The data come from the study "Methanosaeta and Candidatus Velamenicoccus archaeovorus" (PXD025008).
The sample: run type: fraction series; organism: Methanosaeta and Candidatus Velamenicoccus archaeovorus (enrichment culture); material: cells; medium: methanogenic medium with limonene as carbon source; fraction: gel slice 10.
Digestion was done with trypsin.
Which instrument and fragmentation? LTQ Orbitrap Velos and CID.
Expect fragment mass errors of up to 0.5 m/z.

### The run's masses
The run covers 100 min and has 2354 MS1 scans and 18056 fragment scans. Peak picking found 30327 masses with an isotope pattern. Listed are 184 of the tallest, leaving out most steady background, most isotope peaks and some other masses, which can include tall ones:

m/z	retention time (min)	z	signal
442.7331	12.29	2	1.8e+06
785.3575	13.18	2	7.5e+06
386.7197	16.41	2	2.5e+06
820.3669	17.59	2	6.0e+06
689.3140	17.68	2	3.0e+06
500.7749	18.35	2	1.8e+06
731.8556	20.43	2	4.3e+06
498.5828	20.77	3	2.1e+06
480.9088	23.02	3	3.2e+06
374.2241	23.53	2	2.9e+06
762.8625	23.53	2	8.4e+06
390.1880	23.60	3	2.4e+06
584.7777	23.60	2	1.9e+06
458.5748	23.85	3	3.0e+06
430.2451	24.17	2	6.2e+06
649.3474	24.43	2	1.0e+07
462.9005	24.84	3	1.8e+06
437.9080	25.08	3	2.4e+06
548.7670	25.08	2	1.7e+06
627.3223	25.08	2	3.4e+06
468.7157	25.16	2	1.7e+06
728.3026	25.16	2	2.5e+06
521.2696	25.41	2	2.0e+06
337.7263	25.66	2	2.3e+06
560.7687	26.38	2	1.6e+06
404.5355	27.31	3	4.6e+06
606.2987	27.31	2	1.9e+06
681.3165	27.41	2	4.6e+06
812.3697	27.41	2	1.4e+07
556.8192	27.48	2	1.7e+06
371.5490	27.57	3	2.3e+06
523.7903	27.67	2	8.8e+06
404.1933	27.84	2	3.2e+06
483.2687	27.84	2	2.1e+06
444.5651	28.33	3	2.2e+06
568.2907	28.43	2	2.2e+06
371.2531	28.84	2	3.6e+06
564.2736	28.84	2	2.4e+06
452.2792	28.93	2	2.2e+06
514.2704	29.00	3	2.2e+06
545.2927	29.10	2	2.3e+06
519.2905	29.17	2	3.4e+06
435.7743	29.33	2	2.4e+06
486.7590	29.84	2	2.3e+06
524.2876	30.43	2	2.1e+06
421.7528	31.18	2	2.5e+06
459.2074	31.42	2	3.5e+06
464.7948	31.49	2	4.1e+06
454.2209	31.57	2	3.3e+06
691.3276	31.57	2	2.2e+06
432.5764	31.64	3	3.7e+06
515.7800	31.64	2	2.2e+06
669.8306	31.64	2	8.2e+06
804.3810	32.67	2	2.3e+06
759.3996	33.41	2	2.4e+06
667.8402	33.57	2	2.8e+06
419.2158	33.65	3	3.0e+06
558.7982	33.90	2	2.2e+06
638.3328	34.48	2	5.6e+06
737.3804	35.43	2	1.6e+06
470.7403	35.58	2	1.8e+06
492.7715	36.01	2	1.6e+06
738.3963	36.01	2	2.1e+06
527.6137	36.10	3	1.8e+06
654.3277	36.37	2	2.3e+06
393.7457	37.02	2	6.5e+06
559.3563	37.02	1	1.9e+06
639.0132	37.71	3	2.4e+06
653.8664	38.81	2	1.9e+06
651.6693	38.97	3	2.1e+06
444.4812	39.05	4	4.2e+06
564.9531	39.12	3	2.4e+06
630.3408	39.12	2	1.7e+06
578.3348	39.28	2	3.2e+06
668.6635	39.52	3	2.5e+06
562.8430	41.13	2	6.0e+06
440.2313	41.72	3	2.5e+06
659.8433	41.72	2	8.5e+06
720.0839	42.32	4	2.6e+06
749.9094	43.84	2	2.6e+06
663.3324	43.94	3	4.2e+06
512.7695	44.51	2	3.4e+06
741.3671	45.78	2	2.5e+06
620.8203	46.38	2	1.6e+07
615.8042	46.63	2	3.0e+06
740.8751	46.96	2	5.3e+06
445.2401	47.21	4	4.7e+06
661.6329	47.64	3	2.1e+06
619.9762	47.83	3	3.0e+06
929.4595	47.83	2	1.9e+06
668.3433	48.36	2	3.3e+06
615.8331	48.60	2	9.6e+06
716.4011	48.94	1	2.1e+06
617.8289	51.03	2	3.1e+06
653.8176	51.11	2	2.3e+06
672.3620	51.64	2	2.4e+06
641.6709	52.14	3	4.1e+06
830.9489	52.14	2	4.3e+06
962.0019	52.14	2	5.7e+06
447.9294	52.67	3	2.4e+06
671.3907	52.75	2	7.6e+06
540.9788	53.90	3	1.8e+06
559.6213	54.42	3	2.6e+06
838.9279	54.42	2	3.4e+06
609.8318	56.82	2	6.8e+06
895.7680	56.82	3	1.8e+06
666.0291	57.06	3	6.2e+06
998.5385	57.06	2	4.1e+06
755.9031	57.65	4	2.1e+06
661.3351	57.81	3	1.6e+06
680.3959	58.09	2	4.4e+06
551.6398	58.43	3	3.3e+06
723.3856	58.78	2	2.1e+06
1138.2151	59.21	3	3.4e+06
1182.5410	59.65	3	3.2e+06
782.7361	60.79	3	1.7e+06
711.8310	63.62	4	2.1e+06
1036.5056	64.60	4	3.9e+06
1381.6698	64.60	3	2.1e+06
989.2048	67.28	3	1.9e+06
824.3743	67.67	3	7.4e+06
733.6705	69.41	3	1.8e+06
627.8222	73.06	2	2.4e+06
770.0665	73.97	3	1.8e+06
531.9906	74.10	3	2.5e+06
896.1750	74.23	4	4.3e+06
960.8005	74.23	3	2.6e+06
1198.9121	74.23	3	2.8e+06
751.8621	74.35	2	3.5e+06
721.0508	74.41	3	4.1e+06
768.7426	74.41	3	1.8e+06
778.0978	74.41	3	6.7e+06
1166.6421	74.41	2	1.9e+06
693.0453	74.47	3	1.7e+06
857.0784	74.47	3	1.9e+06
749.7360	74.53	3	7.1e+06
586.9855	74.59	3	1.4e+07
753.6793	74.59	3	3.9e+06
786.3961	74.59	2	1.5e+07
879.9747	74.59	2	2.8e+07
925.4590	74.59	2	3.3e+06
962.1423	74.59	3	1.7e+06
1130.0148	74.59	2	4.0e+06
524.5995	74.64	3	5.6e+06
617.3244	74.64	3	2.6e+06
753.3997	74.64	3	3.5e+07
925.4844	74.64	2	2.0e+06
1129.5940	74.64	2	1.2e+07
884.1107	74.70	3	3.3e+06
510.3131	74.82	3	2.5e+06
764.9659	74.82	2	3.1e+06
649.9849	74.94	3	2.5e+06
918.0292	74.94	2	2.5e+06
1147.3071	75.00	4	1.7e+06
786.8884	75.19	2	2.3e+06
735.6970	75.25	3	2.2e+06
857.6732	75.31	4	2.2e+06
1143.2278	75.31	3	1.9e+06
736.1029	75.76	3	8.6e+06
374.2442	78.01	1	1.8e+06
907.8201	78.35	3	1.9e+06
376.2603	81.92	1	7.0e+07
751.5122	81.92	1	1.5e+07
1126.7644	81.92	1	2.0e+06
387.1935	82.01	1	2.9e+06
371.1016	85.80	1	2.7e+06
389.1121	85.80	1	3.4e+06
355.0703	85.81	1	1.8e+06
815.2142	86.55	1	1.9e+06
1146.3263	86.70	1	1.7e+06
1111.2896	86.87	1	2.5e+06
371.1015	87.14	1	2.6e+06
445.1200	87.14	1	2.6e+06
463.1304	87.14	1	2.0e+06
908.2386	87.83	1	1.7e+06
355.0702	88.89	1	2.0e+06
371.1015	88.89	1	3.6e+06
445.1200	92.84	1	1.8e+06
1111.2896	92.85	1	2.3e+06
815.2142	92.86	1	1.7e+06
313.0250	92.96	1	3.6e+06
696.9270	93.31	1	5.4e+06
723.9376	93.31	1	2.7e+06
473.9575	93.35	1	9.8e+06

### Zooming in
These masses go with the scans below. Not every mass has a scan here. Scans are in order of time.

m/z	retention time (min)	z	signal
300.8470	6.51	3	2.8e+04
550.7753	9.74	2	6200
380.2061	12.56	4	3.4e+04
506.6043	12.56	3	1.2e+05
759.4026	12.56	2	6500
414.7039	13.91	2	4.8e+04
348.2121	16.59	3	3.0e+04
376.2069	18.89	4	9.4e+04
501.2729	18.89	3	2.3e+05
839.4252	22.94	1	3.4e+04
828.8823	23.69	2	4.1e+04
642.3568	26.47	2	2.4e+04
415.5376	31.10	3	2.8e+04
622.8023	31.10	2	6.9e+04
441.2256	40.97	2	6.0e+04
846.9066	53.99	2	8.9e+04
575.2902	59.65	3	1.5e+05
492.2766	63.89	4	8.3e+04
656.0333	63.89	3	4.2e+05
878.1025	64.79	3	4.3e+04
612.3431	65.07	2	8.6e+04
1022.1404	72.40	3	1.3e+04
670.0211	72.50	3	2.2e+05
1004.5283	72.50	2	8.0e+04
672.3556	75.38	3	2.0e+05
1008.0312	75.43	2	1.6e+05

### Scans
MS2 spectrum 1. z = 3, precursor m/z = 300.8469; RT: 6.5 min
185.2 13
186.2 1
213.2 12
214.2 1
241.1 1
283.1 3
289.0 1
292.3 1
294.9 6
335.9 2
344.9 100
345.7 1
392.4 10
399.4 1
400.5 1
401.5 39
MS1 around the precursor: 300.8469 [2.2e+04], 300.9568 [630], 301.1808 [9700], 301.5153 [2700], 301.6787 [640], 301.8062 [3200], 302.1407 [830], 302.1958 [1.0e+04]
Peptide matches:
1) VLSGSGKPR | 65%
2) none of these | 35%
Peak assignments:
185.2: a2
213.2: b2
294.9: precursor-H2O 3+
335.9: y7-H2O 2+
344.9: y7 2+
392.4: y8-H2O 2+
401.5: y8 2+

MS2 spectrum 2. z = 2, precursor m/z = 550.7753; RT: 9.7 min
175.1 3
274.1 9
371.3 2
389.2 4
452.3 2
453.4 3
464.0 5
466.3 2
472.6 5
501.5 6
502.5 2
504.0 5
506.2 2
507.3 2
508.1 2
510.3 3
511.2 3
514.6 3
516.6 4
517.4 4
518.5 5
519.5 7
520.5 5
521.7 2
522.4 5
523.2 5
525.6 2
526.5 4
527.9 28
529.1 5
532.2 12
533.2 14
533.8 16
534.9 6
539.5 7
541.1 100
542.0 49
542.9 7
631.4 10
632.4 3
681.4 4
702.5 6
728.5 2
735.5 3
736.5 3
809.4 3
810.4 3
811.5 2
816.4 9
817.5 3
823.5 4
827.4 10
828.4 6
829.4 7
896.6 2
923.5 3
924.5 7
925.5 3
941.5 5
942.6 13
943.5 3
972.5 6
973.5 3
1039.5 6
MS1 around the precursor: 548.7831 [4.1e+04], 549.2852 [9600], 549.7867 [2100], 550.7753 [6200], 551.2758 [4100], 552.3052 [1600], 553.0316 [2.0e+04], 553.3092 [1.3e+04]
Peptide matches:
1) VGQNANQDVR | 99%
Peak assignments:
175.1: y1
274.1: y2
389.2: y3
452.3: b5-H2O
631.4: y5
632.4: y5 13C
702.5: y6
809.4: b8-H2O
816.4: y7
817.5: y7 13C
827.4: b8
828.4: b8 13C

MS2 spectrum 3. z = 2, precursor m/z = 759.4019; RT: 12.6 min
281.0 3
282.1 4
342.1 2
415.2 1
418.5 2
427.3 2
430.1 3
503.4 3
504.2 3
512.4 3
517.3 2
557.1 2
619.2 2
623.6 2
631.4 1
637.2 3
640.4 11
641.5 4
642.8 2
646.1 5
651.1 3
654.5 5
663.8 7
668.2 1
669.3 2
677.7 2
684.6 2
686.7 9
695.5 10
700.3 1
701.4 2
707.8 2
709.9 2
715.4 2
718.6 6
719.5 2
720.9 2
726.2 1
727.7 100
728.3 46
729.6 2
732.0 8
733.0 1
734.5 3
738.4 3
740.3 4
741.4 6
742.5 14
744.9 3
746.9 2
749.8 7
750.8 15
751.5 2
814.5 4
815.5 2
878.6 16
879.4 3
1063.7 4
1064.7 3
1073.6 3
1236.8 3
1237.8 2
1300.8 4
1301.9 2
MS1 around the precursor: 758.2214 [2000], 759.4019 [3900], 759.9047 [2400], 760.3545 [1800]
Peptide matches:
1) KVNLGKPM[Oxidation]SEAEAK | 99%
Peak assignments:
512.4: b5
640.4: b6
641.5: b6 13C
646.1: y12 2+
686.7: b13 2+ or y13-H2O 2+
695.5: y13 2+
750.8: precursor-H2O 2+
878.6: y8
879.4: y8 13C
1063.7: y10
1064.7: y10 13C
1300.8: b12
1301.9: b12 13C

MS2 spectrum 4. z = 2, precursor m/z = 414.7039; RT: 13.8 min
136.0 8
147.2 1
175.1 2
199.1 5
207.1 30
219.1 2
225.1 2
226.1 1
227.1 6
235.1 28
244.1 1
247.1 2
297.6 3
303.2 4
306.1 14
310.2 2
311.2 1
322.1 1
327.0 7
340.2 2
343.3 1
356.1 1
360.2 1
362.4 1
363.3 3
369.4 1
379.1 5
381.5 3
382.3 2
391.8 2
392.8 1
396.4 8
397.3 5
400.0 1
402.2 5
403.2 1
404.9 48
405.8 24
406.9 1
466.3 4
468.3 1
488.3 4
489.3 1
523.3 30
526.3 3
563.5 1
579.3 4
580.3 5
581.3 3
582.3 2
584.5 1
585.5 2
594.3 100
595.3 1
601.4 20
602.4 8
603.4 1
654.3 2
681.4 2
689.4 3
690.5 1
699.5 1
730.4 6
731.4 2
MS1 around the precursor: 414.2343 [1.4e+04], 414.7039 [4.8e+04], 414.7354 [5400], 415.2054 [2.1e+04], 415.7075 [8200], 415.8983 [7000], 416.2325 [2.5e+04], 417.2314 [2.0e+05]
Peptide matches:
1) AYAGYQR | 99%
Peak assignments:
136.0: Y immonium
207.1: a2
235.1: b2
297.6: y5 2+
303.2: y2
306.1: b3
363.3: b4
466.3: y3
523.3: y4
526.3: b5
594.3: y5
595.3: y5 13C

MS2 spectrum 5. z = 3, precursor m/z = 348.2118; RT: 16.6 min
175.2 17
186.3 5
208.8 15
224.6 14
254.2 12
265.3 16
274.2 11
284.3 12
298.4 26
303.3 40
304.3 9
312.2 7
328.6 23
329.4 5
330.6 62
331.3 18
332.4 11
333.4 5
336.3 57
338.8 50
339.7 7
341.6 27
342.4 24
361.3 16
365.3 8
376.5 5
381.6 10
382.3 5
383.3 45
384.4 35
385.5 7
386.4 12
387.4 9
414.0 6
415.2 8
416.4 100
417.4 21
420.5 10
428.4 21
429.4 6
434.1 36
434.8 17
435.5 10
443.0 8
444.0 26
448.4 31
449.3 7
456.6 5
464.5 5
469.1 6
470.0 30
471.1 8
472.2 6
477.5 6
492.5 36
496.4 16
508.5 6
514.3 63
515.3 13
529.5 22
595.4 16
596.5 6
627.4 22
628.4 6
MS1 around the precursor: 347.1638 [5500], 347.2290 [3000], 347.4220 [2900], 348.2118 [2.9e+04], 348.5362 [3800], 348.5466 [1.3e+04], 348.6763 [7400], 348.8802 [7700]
Peptide matches:
1) RPEMILKR | 99%
Peak assignments:
175.2: y1
208.8: y3 2+
254.2: b2
265.3: y4 2+
303.3: y2
330.6: y5 2+
365.3: b3-H2O
383.3: b3
416.4: y3
417.4: y3 13C
434.8: b7 2+ or y7-H2O 2+
444.0: y7 2+
514.3: b4
515.3: b4 13C
529.5: y4
627.4: b5
628.4: b5 13C

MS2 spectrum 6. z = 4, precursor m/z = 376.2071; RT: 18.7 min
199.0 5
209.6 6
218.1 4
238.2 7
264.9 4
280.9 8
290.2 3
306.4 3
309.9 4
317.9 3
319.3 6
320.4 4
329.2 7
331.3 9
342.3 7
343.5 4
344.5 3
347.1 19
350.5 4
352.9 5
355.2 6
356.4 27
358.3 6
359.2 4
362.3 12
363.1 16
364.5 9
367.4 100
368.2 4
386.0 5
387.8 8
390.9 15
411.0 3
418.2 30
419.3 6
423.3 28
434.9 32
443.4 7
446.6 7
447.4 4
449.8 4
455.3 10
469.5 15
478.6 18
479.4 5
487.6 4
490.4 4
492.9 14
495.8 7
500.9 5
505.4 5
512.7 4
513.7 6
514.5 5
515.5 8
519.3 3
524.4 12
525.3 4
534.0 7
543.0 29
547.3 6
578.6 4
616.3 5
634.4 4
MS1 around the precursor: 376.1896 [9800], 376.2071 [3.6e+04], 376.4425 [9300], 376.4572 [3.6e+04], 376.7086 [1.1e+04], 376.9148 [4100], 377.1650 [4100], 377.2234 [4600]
Peptide matches:
1) KVNLGKPMSEAEAK | 99%
Peak assignments:
218.1: y2
342.3: b3
347.1: y3
387.8: y11 3+
418.2: y4
419.3: y4 13C
434.9: b8 2+
455.3: b4
469.5: b9-H2O 2+
478.6: b9 2+
515.5: y10-H2O 2+
524.4: y10 2+
543.0: b10 2+
547.3: y5

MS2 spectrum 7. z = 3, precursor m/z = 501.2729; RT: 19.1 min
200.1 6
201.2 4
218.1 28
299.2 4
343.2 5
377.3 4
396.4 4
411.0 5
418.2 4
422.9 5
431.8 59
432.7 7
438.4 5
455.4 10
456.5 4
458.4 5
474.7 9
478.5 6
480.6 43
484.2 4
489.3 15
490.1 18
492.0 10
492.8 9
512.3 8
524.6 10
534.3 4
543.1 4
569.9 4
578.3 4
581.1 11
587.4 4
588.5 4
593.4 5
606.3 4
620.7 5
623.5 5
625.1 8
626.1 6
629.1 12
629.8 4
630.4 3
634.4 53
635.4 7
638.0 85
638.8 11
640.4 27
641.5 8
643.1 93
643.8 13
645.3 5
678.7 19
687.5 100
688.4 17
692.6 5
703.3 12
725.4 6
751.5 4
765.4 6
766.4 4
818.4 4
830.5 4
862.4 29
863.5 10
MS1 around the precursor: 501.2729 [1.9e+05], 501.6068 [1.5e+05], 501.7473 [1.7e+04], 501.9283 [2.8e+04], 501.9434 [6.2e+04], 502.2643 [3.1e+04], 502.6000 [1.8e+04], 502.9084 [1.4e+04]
The same neutral mass as scan 6, in a different charge state and at about the same time. The peaks in common include that scan's b4, b9 2+, y2, y4 and y10 2+.
Peptide matches:
1) KVNLGKPMSEAEAK | 99%
Peak assignments:
218.1: y2
418.2: y4
431.8: y8 2+
455.4: b4
456.5: b4 13C
478.5: b9 2+
512.3: b5
524.6: y10 2+
581.1: y11 2+
629.1: y12-H2O 2+
634.4: y6
635.4: y6 13C
638.0: y12 2+
640.4: b6
641.5: b6 13C
643.1: b12 2+
678.7: b13 2+ or y13-H2O 2+
687.5: y13 2+
765.4: y7
862.4: y8
863.5: y8 13C

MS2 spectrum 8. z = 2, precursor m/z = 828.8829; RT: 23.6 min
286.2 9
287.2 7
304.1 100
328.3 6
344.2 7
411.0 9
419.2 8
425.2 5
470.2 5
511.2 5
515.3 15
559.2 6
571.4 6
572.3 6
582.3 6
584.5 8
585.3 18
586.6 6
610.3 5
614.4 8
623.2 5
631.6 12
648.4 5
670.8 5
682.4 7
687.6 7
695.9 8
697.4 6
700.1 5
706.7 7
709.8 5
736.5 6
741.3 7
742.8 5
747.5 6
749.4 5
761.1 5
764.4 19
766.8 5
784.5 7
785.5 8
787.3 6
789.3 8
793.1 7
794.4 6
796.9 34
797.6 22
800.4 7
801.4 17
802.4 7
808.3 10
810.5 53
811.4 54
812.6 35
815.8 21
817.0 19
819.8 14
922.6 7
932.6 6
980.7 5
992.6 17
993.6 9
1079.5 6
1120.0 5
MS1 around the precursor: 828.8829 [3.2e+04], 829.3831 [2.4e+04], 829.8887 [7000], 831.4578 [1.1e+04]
Peptide matches: no peptide assigned

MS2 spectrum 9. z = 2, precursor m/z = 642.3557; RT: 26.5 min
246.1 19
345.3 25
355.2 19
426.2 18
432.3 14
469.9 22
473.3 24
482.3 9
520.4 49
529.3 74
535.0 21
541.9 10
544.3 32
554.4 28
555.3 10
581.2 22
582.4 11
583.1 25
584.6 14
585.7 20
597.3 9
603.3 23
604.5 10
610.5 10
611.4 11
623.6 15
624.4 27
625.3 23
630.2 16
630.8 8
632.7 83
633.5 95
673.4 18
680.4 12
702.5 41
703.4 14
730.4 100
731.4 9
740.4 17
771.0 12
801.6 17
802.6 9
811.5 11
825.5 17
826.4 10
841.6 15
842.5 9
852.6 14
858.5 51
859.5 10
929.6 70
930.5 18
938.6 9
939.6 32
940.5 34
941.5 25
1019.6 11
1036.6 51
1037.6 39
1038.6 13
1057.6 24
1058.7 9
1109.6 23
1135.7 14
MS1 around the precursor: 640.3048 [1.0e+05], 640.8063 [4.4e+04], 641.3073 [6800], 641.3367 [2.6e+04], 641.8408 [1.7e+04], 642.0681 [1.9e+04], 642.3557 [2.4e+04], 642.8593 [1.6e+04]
Peptide matches:
1) ILQAQGEAQGLR | 99%
Peak assignments:
345.3: y3
355.2: b3
426.2: b4
473.3: y4
529.3: y10 2+
544.3: y5
554.4: b5
555.3: b5 13C
611.4: b6
633.5: precursor-H2O 2+
673.4: y6
730.4: y7
731.4: y7 13C
740.4: b7
811.5: b8
858.5: y8
859.5: y8 13C
929.6: y9
930.5: y9 13C
939.6: b9
1057.6: y10
1058.7: y10 13C
1109.6: b11

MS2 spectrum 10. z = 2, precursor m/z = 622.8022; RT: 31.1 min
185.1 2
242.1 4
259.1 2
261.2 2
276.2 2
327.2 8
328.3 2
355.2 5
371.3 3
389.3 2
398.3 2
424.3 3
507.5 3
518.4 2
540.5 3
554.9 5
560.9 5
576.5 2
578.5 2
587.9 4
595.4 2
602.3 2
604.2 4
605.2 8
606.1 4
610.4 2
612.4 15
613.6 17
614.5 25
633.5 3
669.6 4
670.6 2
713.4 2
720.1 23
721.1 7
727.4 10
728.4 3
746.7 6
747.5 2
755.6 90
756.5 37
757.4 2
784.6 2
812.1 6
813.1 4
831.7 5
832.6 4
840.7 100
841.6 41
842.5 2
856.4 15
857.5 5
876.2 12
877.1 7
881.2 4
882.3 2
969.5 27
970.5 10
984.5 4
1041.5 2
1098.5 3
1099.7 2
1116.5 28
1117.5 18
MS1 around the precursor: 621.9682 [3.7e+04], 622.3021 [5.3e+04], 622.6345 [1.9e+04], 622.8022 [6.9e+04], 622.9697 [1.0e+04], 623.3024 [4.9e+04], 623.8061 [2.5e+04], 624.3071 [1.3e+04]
Peptide matches:
1) KFIEDGMYGGK | 99%
Peak assignments:
261.2: y3
276.2: b2
371.3: b3-H2O
389.3: b3
424.3: y4
518.4: b4
612.4: y6
613.6: precursor-H2O 2+
633.5: b5
727.4: y7
728.4: y7 13C
856.4: y8
857.5: y8 13C
969.5: y9
970.5: y9 13C
984.5: b8
1041.5: b9
1116.5: y10
1117.5: y10 13C

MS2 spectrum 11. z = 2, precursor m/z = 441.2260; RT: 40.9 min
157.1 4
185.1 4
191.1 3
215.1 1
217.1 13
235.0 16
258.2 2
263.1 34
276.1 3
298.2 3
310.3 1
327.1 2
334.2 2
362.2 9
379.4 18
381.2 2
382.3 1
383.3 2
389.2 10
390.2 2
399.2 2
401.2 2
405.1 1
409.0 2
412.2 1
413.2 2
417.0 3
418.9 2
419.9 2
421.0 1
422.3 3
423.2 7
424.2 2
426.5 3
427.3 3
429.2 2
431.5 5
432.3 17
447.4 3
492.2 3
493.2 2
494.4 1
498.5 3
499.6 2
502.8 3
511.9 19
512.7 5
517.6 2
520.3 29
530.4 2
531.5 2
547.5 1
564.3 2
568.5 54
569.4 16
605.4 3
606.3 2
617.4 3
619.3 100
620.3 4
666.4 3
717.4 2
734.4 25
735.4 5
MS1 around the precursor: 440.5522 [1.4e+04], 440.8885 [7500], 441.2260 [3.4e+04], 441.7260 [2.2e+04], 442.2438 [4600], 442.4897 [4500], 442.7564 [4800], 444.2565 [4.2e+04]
Peptide matches:
1) FDVMLEK | 99%
Peak assignments:
235.0: a2
263.1: b2
276.1: y2
362.2: b3
389.2: y3
390.2: y3 13C
432.3: precursor-H2O 2+
493.2: b4
520.3: y4
606.3: b5
619.3: y5
620.3: y5 13C
734.4: y6
735.4: b6

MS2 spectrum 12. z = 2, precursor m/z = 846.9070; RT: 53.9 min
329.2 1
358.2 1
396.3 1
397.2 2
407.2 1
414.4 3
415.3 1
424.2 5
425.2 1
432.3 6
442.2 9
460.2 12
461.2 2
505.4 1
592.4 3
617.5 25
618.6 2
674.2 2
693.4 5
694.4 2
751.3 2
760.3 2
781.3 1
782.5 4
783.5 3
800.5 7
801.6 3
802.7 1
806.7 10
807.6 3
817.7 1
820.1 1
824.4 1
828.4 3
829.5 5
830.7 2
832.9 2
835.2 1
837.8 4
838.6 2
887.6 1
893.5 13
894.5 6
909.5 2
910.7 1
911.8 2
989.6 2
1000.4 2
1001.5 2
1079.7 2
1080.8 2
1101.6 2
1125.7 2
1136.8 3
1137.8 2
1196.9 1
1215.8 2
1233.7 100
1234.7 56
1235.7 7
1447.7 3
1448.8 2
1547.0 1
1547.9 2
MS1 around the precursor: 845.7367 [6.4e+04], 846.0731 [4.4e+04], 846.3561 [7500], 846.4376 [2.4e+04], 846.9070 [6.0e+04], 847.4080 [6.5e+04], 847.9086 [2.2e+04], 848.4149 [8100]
Peptide matches:
1) SSDGLPGWSLTSSGDVK | 99%
Peak assignments:
432.3: a5
442.2: b5-H2O
460.2: b5
461.2: b5 13C
592.4: y6
617.5: y12 2+
693.4: y7
694.4: y7 13C
782.5: b8-H2O
800.5: b8
801.6: b8 13C
806.7: y8
807.6: y8 13C
893.5: y9
894.5: y9 13C
1000.4: b10
1001.5: b10 13C
1079.7: y10
1080.8: y10 13C
1101.6: b11
1136.8: y11
1137.8: y11 13C
1233.7: y12
1234.7: y12 13C
1447.7: b15
1448.8: b15 13C

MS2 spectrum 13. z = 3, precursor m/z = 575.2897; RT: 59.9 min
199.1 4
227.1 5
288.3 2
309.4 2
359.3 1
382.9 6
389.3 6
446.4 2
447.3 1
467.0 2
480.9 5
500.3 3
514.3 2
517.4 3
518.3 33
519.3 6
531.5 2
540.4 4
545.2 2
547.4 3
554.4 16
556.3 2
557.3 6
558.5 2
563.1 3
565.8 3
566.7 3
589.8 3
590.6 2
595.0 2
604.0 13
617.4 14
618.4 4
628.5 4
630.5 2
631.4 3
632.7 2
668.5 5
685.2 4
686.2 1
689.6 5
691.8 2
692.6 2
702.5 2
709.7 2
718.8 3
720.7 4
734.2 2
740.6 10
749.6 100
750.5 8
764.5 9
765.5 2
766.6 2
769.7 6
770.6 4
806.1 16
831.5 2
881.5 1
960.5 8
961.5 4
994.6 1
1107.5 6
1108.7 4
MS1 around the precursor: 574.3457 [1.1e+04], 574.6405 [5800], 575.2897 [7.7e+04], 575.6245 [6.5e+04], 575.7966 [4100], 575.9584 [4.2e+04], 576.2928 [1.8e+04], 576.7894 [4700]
Peptide matches:
1) ILDDKDMEFVETLR | 99%
Peak assignments:
199.1: a2
227.1: b2
382.9: y6 2+
389.3: y3
480.9: b8 2+
500.3: y4-H2O
518.3: y4
519.3: y4 13C
554.4: b9 2+
557.3: a5
604.0: b10 2+
617.4: y5
618.4: y5 13C
668.5: b11 2+
691.8: y11 2+
718.8: b12 2+
740.6: y12-H2O 2+
749.6: y12 2+
764.5: y6
765.5: y6 13C
806.1: y13 2+
831.5: b7
960.5: b8
961.5: b8 13C
1107.5: b9
1108.7: b9 13C

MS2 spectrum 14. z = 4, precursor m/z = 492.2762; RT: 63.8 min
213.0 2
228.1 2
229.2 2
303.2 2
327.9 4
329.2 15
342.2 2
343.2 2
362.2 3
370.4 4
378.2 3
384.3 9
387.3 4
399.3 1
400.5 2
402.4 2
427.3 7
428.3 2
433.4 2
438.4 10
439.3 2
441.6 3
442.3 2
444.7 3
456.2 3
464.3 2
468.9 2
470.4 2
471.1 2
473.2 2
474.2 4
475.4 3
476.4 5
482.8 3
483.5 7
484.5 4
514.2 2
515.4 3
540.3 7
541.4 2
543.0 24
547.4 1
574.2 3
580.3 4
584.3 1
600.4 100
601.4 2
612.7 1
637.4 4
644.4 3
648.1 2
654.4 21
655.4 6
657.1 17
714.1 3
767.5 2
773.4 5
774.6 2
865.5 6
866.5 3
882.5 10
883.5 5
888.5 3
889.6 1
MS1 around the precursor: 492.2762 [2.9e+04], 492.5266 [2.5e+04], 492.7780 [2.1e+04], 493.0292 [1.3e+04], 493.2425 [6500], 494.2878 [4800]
Peptide matches:
1) IDVVLNIDVPDEELVKR | 99%
Peak assignments:
329.2: y8 3+
384.3: y3-H2O or b7 2+
427.3: b4
428.3: b4 13C
438.4: y11 3+
515.4: y4
540.3: b5
541.4: b5 13C
543.0: y9 2+
600.4: y10 2+
637.4: b6-NH3
644.4: y5
654.4: b6
655.4: b6 13C
657.1: y11 2+
773.4: y6
774.6: y6 13C
865.5: b8-NH3
866.5: b8-NH3 13C
882.5: b8
883.5: b8 13C
888.5: y7
889.6: y7 13C

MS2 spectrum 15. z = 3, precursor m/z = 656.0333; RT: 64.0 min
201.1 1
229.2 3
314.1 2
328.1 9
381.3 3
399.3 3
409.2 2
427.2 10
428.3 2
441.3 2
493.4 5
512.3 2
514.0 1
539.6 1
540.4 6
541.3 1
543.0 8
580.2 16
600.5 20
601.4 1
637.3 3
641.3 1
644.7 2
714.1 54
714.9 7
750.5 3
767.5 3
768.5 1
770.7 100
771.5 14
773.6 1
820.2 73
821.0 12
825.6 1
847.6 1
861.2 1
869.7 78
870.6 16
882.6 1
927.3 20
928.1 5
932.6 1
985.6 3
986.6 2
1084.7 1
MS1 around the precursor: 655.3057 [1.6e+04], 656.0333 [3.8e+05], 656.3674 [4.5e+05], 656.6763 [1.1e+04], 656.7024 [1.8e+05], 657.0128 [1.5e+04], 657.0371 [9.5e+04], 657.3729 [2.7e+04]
Same neutral mass as scan 14, at another charge and at about the same time. Recurring here: that scan's b4, b5, y9 2+ and y10 2+.
Peptide matches:
1) IDVVLNIDVPDEELVKR | 99%
Peak assignments:
229.2: b2
328.1: b3
399.3: a4
409.2: b4-H2O
427.2: b4
428.3: b4 13C
493.4: y8 2+
540.4: b5
541.3: b5 13C
543.0: y9 2+
580.2: y15 3+
600.5: y10 2+
637.3: b6-NH3
714.1: y12 2+
750.5: b7-NH3
767.5: b7
768.5: b7 13C
770.7: y13 2+
820.2: y14 2+
869.7: y15 2+
927.3: y16 2+
985.6: y8
986.6: y8 13C

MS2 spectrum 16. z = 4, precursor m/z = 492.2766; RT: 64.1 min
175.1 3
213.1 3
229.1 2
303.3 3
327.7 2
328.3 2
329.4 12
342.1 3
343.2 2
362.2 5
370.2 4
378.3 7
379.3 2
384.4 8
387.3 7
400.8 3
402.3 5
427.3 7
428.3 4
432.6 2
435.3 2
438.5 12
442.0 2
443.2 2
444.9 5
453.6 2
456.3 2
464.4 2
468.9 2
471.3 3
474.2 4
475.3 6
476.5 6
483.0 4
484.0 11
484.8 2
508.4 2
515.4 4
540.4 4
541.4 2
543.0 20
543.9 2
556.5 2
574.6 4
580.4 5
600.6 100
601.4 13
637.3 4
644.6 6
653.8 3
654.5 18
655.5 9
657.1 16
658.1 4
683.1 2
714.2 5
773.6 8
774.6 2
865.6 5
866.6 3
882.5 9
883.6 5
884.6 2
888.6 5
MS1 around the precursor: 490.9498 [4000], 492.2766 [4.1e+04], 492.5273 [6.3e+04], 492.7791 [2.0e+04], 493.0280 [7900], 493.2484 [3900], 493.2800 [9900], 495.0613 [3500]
The same neutral mass as scan 15, at another charge and at about the same time. Recurring here: that scan's b2, b3, b4, b5, y9 2+ and y10 2+.
Peptide matches:
1) IDVVLNIDVPDEELVKR | 99%
Peak assignments:
229.1: b2
303.3: y2
328.3: b3
329.4: y8 3+
402.3: y3
427.3: b4
438.5: y11 3+
515.4: y4
540.4: b5
541.4: b5 13C
543.0: y9 2+
600.6: y10 2+
644.6: y5
654.5: b6
655.5: b6 13C
657.1: y11 2+
773.6: y6
774.6: y6 13C
882.5: b8
883.6: b8 13C
888.6: y7

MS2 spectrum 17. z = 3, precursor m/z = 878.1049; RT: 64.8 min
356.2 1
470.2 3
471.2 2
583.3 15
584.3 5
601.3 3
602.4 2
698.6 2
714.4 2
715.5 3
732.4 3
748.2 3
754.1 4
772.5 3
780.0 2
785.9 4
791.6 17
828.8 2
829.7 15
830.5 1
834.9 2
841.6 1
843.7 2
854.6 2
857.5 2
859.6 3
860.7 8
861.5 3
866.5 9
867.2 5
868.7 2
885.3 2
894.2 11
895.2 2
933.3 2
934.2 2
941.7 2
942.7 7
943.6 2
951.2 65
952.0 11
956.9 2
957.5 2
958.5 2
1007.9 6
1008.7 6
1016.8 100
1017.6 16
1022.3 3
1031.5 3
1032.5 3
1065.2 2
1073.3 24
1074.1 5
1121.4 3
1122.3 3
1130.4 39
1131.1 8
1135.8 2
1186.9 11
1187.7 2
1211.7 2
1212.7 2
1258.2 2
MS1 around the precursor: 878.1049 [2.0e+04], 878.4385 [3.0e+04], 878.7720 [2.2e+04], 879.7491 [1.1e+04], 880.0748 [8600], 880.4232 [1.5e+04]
Peptide matches:
1) EMINLMNENNLTELEIEKEGLR | 90%
Peak assignments:
470.2: b4-H2O
583.3: b5-H2O
601.3: b5
732.4: b6
772.5: y13 2+
791.6: y20 3+
829.7: y14 2+
894.2: y15 2+
951.2: y16 2+
1016.8: y17 2+
1073.3: y18 2+
1130.4: y19 2+
1186.9: y20 2+

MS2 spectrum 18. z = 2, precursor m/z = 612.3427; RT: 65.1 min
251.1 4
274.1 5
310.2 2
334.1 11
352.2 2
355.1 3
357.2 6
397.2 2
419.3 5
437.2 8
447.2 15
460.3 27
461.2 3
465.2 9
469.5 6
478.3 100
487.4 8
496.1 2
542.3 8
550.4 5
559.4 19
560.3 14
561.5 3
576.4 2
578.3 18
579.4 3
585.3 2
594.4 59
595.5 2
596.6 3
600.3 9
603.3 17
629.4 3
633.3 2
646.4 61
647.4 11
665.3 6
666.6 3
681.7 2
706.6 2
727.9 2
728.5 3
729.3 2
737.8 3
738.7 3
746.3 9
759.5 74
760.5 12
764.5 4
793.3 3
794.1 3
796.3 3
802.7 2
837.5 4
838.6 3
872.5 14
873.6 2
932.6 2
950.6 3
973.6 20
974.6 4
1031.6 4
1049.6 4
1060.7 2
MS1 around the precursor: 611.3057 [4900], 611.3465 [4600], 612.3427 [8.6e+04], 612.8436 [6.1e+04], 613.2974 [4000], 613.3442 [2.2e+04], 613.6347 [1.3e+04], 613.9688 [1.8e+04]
Peptide matches:
1) YSTILSVWVR | 99%
Peak assignments:
251.1: b2
274.1: y2
334.1: b3-H2O
352.2: b3
437.2: a4
447.2: b4-H2O
460.3: y3
461.2: y3 13C
465.2: b4
478.3: y8-H2O 2+
487.4: y8 2+
542.3: y4-NH3
550.4: a5
559.4: y4
578.3: b5
579.4: b5 13C
603.3: precursor-H2O 2+
629.4: y5-NH3
646.4: y5
665.3: b6
746.3: b7-H2O
759.5: y6
760.5: y6 13C
764.5: b7
872.5: y7
873.6: y7 13C
950.6: b8
973.6: y8
974.6: y8 13C
1031.6: b9-H2O
1049.6: b9
1060.7: y9

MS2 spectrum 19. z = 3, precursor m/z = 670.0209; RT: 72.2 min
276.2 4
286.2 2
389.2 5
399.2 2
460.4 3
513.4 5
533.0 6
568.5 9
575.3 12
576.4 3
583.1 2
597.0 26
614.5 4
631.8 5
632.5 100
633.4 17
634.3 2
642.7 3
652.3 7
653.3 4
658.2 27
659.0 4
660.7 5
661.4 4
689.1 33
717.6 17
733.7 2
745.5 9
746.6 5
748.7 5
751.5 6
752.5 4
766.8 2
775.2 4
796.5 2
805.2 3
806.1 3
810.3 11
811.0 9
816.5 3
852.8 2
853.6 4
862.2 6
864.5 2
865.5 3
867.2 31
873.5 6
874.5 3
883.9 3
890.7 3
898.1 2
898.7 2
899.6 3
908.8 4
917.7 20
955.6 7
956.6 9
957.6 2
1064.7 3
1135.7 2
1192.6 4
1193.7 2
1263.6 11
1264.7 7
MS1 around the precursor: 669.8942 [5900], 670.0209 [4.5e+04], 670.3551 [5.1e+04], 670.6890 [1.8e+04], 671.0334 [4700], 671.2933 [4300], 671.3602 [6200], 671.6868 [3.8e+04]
Peptide matches:
1) VWINPDPELAGALGDAITR | 99%
Peak assignments:
276.2: y2
286.2: b2
389.2: y3
399.2: b3
460.4: y4
513.4: b4
533.0: b9 2+
568.5: b10 2+
575.3: y5
576.4: y5 13C
597.0: b11 2+
632.5: b12 2+ or y6
689.1: b13 2+
717.6: b14 2+
745.5: y7
746.6: y7 13C
810.3: b16 2+
816.5: y8
862.2: y17 2+
867.2: b17 2+
873.5: y9
874.5: y9 13C
917.7: b18 2+
1064.7: b9
1135.7: b10
1192.6: b11
1193.7: b11 13C
1263.6: b12
1264.7: b12 13C

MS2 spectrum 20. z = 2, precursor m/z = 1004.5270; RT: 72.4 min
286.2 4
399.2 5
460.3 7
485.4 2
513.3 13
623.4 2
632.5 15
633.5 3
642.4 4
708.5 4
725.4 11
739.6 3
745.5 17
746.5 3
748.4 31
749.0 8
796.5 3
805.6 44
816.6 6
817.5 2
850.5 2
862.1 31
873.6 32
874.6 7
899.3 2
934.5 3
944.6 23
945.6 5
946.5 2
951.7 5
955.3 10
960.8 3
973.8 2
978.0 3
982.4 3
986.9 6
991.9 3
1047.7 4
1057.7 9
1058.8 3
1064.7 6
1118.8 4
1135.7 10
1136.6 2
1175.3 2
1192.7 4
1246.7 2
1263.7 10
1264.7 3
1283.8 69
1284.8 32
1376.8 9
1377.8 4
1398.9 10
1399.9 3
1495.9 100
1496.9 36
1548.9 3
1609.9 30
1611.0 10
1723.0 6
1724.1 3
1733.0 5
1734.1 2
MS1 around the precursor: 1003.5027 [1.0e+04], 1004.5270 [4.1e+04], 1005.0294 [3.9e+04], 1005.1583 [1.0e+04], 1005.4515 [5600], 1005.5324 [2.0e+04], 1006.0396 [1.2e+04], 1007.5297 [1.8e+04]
The same neutral mass as scan 19, at another charge and at about the same time. Recurring here: scan 19's b10, b11, b12, y4, y7, y8, y9 and y17 2+.
Peptide matches:
1) VWINPDPELAGALGDAITR | 99%
Peak assignments:
286.2: b2
399.2: b3
460.3: y4
485.4: a4
513.3: b4
632.5: y6
633.5: y6 13C
642.4: y13 2+
708.5: b6-NH3
725.4: b6
745.5: y7
746.5: y7 13C
748.4: y15 2+
796.5: y16-H2O 2+
805.6: y16 2+
816.6: y8
817.5: y8 13C
862.1: y17 2+
873.6: y9
874.6: y9 13C
934.5: b8-NH3
944.6: y10
945.6: y10 13C
951.7: b8
955.3: y18 2+
1047.7: b9-NH3
1057.7: y11
1058.8: y11 13C
1064.7: b9
1118.8: b10-NH3
1135.7: b10
1136.6: b10 13C
1192.7: b11
1246.7: b12-NH3
1263.7: b12
1264.7: b12 13C
1283.8: y13
1284.8: y13 13C
1376.8: b13
1377.8: b13 13C
1398.9: y14
1399.9: y14 13C
1495.9: y15
1496.9: y15 13C
1548.9: b15
1609.9: y16
1611.0: y16 13C
1723.0: y17
1724.1: y17 13C
1733.0: b17
1734.1: b17 13C

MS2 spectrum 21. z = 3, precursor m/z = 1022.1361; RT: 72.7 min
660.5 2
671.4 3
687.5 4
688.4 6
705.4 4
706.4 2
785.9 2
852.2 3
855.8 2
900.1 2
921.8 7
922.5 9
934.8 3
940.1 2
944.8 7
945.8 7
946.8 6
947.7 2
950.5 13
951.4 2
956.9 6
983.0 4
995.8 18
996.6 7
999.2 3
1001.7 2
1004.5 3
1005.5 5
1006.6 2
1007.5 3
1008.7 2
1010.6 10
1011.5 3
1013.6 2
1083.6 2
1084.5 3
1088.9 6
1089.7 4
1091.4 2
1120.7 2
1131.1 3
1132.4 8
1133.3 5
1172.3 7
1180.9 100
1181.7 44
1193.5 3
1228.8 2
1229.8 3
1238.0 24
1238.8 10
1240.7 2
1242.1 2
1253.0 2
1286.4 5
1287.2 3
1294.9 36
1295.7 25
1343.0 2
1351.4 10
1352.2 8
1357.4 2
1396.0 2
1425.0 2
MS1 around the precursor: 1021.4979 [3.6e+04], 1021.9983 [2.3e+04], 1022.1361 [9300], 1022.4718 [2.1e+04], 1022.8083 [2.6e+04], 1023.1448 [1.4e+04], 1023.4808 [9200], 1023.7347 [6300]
Peptide matches:
1) TDFINNPSWTWMTTEQDIGSHSIEVR | 90%
Peak assignments:
705.4: b6
706.4: b6 13C
950.5: y24 3+
995.8: y17 2+
1132.4: y19 2+
1180.9: y20 2+
1238.0: y21 2+
1240.7: y11
1294.9: y22 2+
1351.4: y23 2+

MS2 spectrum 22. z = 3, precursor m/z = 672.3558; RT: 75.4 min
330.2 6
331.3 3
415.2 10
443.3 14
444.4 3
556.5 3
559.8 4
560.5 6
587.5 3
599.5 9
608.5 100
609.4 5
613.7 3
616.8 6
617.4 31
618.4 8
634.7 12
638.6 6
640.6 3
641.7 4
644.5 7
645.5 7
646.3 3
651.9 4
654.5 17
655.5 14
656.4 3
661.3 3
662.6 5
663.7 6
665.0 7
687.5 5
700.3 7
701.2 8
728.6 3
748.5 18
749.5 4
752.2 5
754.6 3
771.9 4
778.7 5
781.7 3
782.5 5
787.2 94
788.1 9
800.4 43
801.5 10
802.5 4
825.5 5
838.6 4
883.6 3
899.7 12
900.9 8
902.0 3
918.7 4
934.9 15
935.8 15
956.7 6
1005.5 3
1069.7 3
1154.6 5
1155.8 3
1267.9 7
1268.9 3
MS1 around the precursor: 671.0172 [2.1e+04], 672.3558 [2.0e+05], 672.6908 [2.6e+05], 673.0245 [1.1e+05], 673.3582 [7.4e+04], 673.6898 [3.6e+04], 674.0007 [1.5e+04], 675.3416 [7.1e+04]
Peptide matches:
1) VDDIPFIPLSGLMGDNLAK | 99%
Peak assignments:
330.2: b3
443.3: b4
444.4: b4 13C
559.8: y11 2+
599.5: y12-H2O 2+ or y6-H2O
608.5: y12 2+
617.4: y6
618.4: y6 13C
634.7: b12 2+
665.0: y13 2+
687.5: b6
728.6: b14 2+
748.5: y7
749.5: y7 13C
782.5: b7-H2O
787.2: y15 2+
800.4: b7
801.5: b7 13C
899.7: b17 2+
934.9: b18 2+
1005.5: y10
1154.6: b11
1155.8: b11 13C
1267.9: b12
1268.9: b12 13C

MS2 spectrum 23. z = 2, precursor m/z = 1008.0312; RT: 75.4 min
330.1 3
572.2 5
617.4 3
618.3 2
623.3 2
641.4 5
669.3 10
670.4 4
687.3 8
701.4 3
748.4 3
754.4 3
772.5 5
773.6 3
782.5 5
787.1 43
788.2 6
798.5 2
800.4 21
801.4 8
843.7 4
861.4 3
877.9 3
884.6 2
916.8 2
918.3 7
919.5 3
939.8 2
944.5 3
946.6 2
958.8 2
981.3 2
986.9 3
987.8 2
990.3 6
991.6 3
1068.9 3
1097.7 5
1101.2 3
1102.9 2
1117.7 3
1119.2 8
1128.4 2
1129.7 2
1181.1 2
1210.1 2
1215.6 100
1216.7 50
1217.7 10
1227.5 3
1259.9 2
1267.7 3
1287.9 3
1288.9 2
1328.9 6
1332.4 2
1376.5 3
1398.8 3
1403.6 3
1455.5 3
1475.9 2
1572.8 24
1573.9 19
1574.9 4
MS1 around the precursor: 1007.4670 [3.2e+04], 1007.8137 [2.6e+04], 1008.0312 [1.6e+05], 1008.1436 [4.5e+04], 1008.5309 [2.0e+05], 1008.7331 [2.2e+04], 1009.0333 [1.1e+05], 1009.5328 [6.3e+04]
The same neutral mass as scan 22, in a different charge state and at about the same time. Recurring here: that scan's b3, b6, b7, b12, y6, y7 and y15 2+.
Peptide matches:
1) VDDIPFIPLSGLMGDNLAK | 99%
Peak assignments:
330.1: b3
617.4: y6
669.3: b6-H2O
670.4: b6-H2O 13C
687.3: b6
748.4: y7
772.5: a7
782.5: b7-H2O
787.1: y15 2+
800.4: b7
801.4: b7 13C
861.4: y8
1097.7: b10
1215.6: y12
1216.7: y12 13C
1267.7: b12
1328.9: y13
1398.8: b13
1475.9: y14
1572.8: y15
1573.9: y15 13C

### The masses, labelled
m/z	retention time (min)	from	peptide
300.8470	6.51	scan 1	VLSGSGKPR (uncertain)
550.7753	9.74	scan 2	VGQNANQDVR
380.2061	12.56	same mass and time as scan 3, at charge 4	KVNLGKPM[Oxidation]SEAEAK
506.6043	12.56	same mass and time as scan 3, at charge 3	KVNLGKPM[Oxidation]SEAEAK
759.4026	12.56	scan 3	KVNLGKPM[Oxidation]SEAEAK
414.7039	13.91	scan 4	AYAGYQR
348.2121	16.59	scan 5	RPEMILKR
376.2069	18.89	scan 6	KVNLGKPMSEAEAK
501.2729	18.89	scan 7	KVNLGKPMSEAEAK
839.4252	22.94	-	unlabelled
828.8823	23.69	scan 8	unlabelled
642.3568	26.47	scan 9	ILQAQGEAQGLR
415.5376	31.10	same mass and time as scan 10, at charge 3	KFIEDGMYGGK
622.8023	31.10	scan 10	KFIEDGMYGGK
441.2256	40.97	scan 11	FDVMLEK
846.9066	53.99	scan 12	SSDGLPGWSLTSSGDVK
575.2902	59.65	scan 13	ILDDKDMEFVETLR
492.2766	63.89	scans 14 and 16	IDVVLNIDVPDEELVKR
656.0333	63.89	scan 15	IDVVLNIDVPDEELVKR
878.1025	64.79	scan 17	EMINLMNENNLTELEIEKEGLR
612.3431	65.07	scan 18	YSTILSVWVR
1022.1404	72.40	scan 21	TDFINNPSWTWMTTEQDIGSHSIEVR
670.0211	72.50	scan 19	VWINPDPELAGALGDAITR
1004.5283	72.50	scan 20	VWINPDPELAGALGDAITR
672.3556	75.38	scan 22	VDDIPFIPLSGLMGDNLAK
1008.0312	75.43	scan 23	VDDIPFIPLSGLMGDNLAK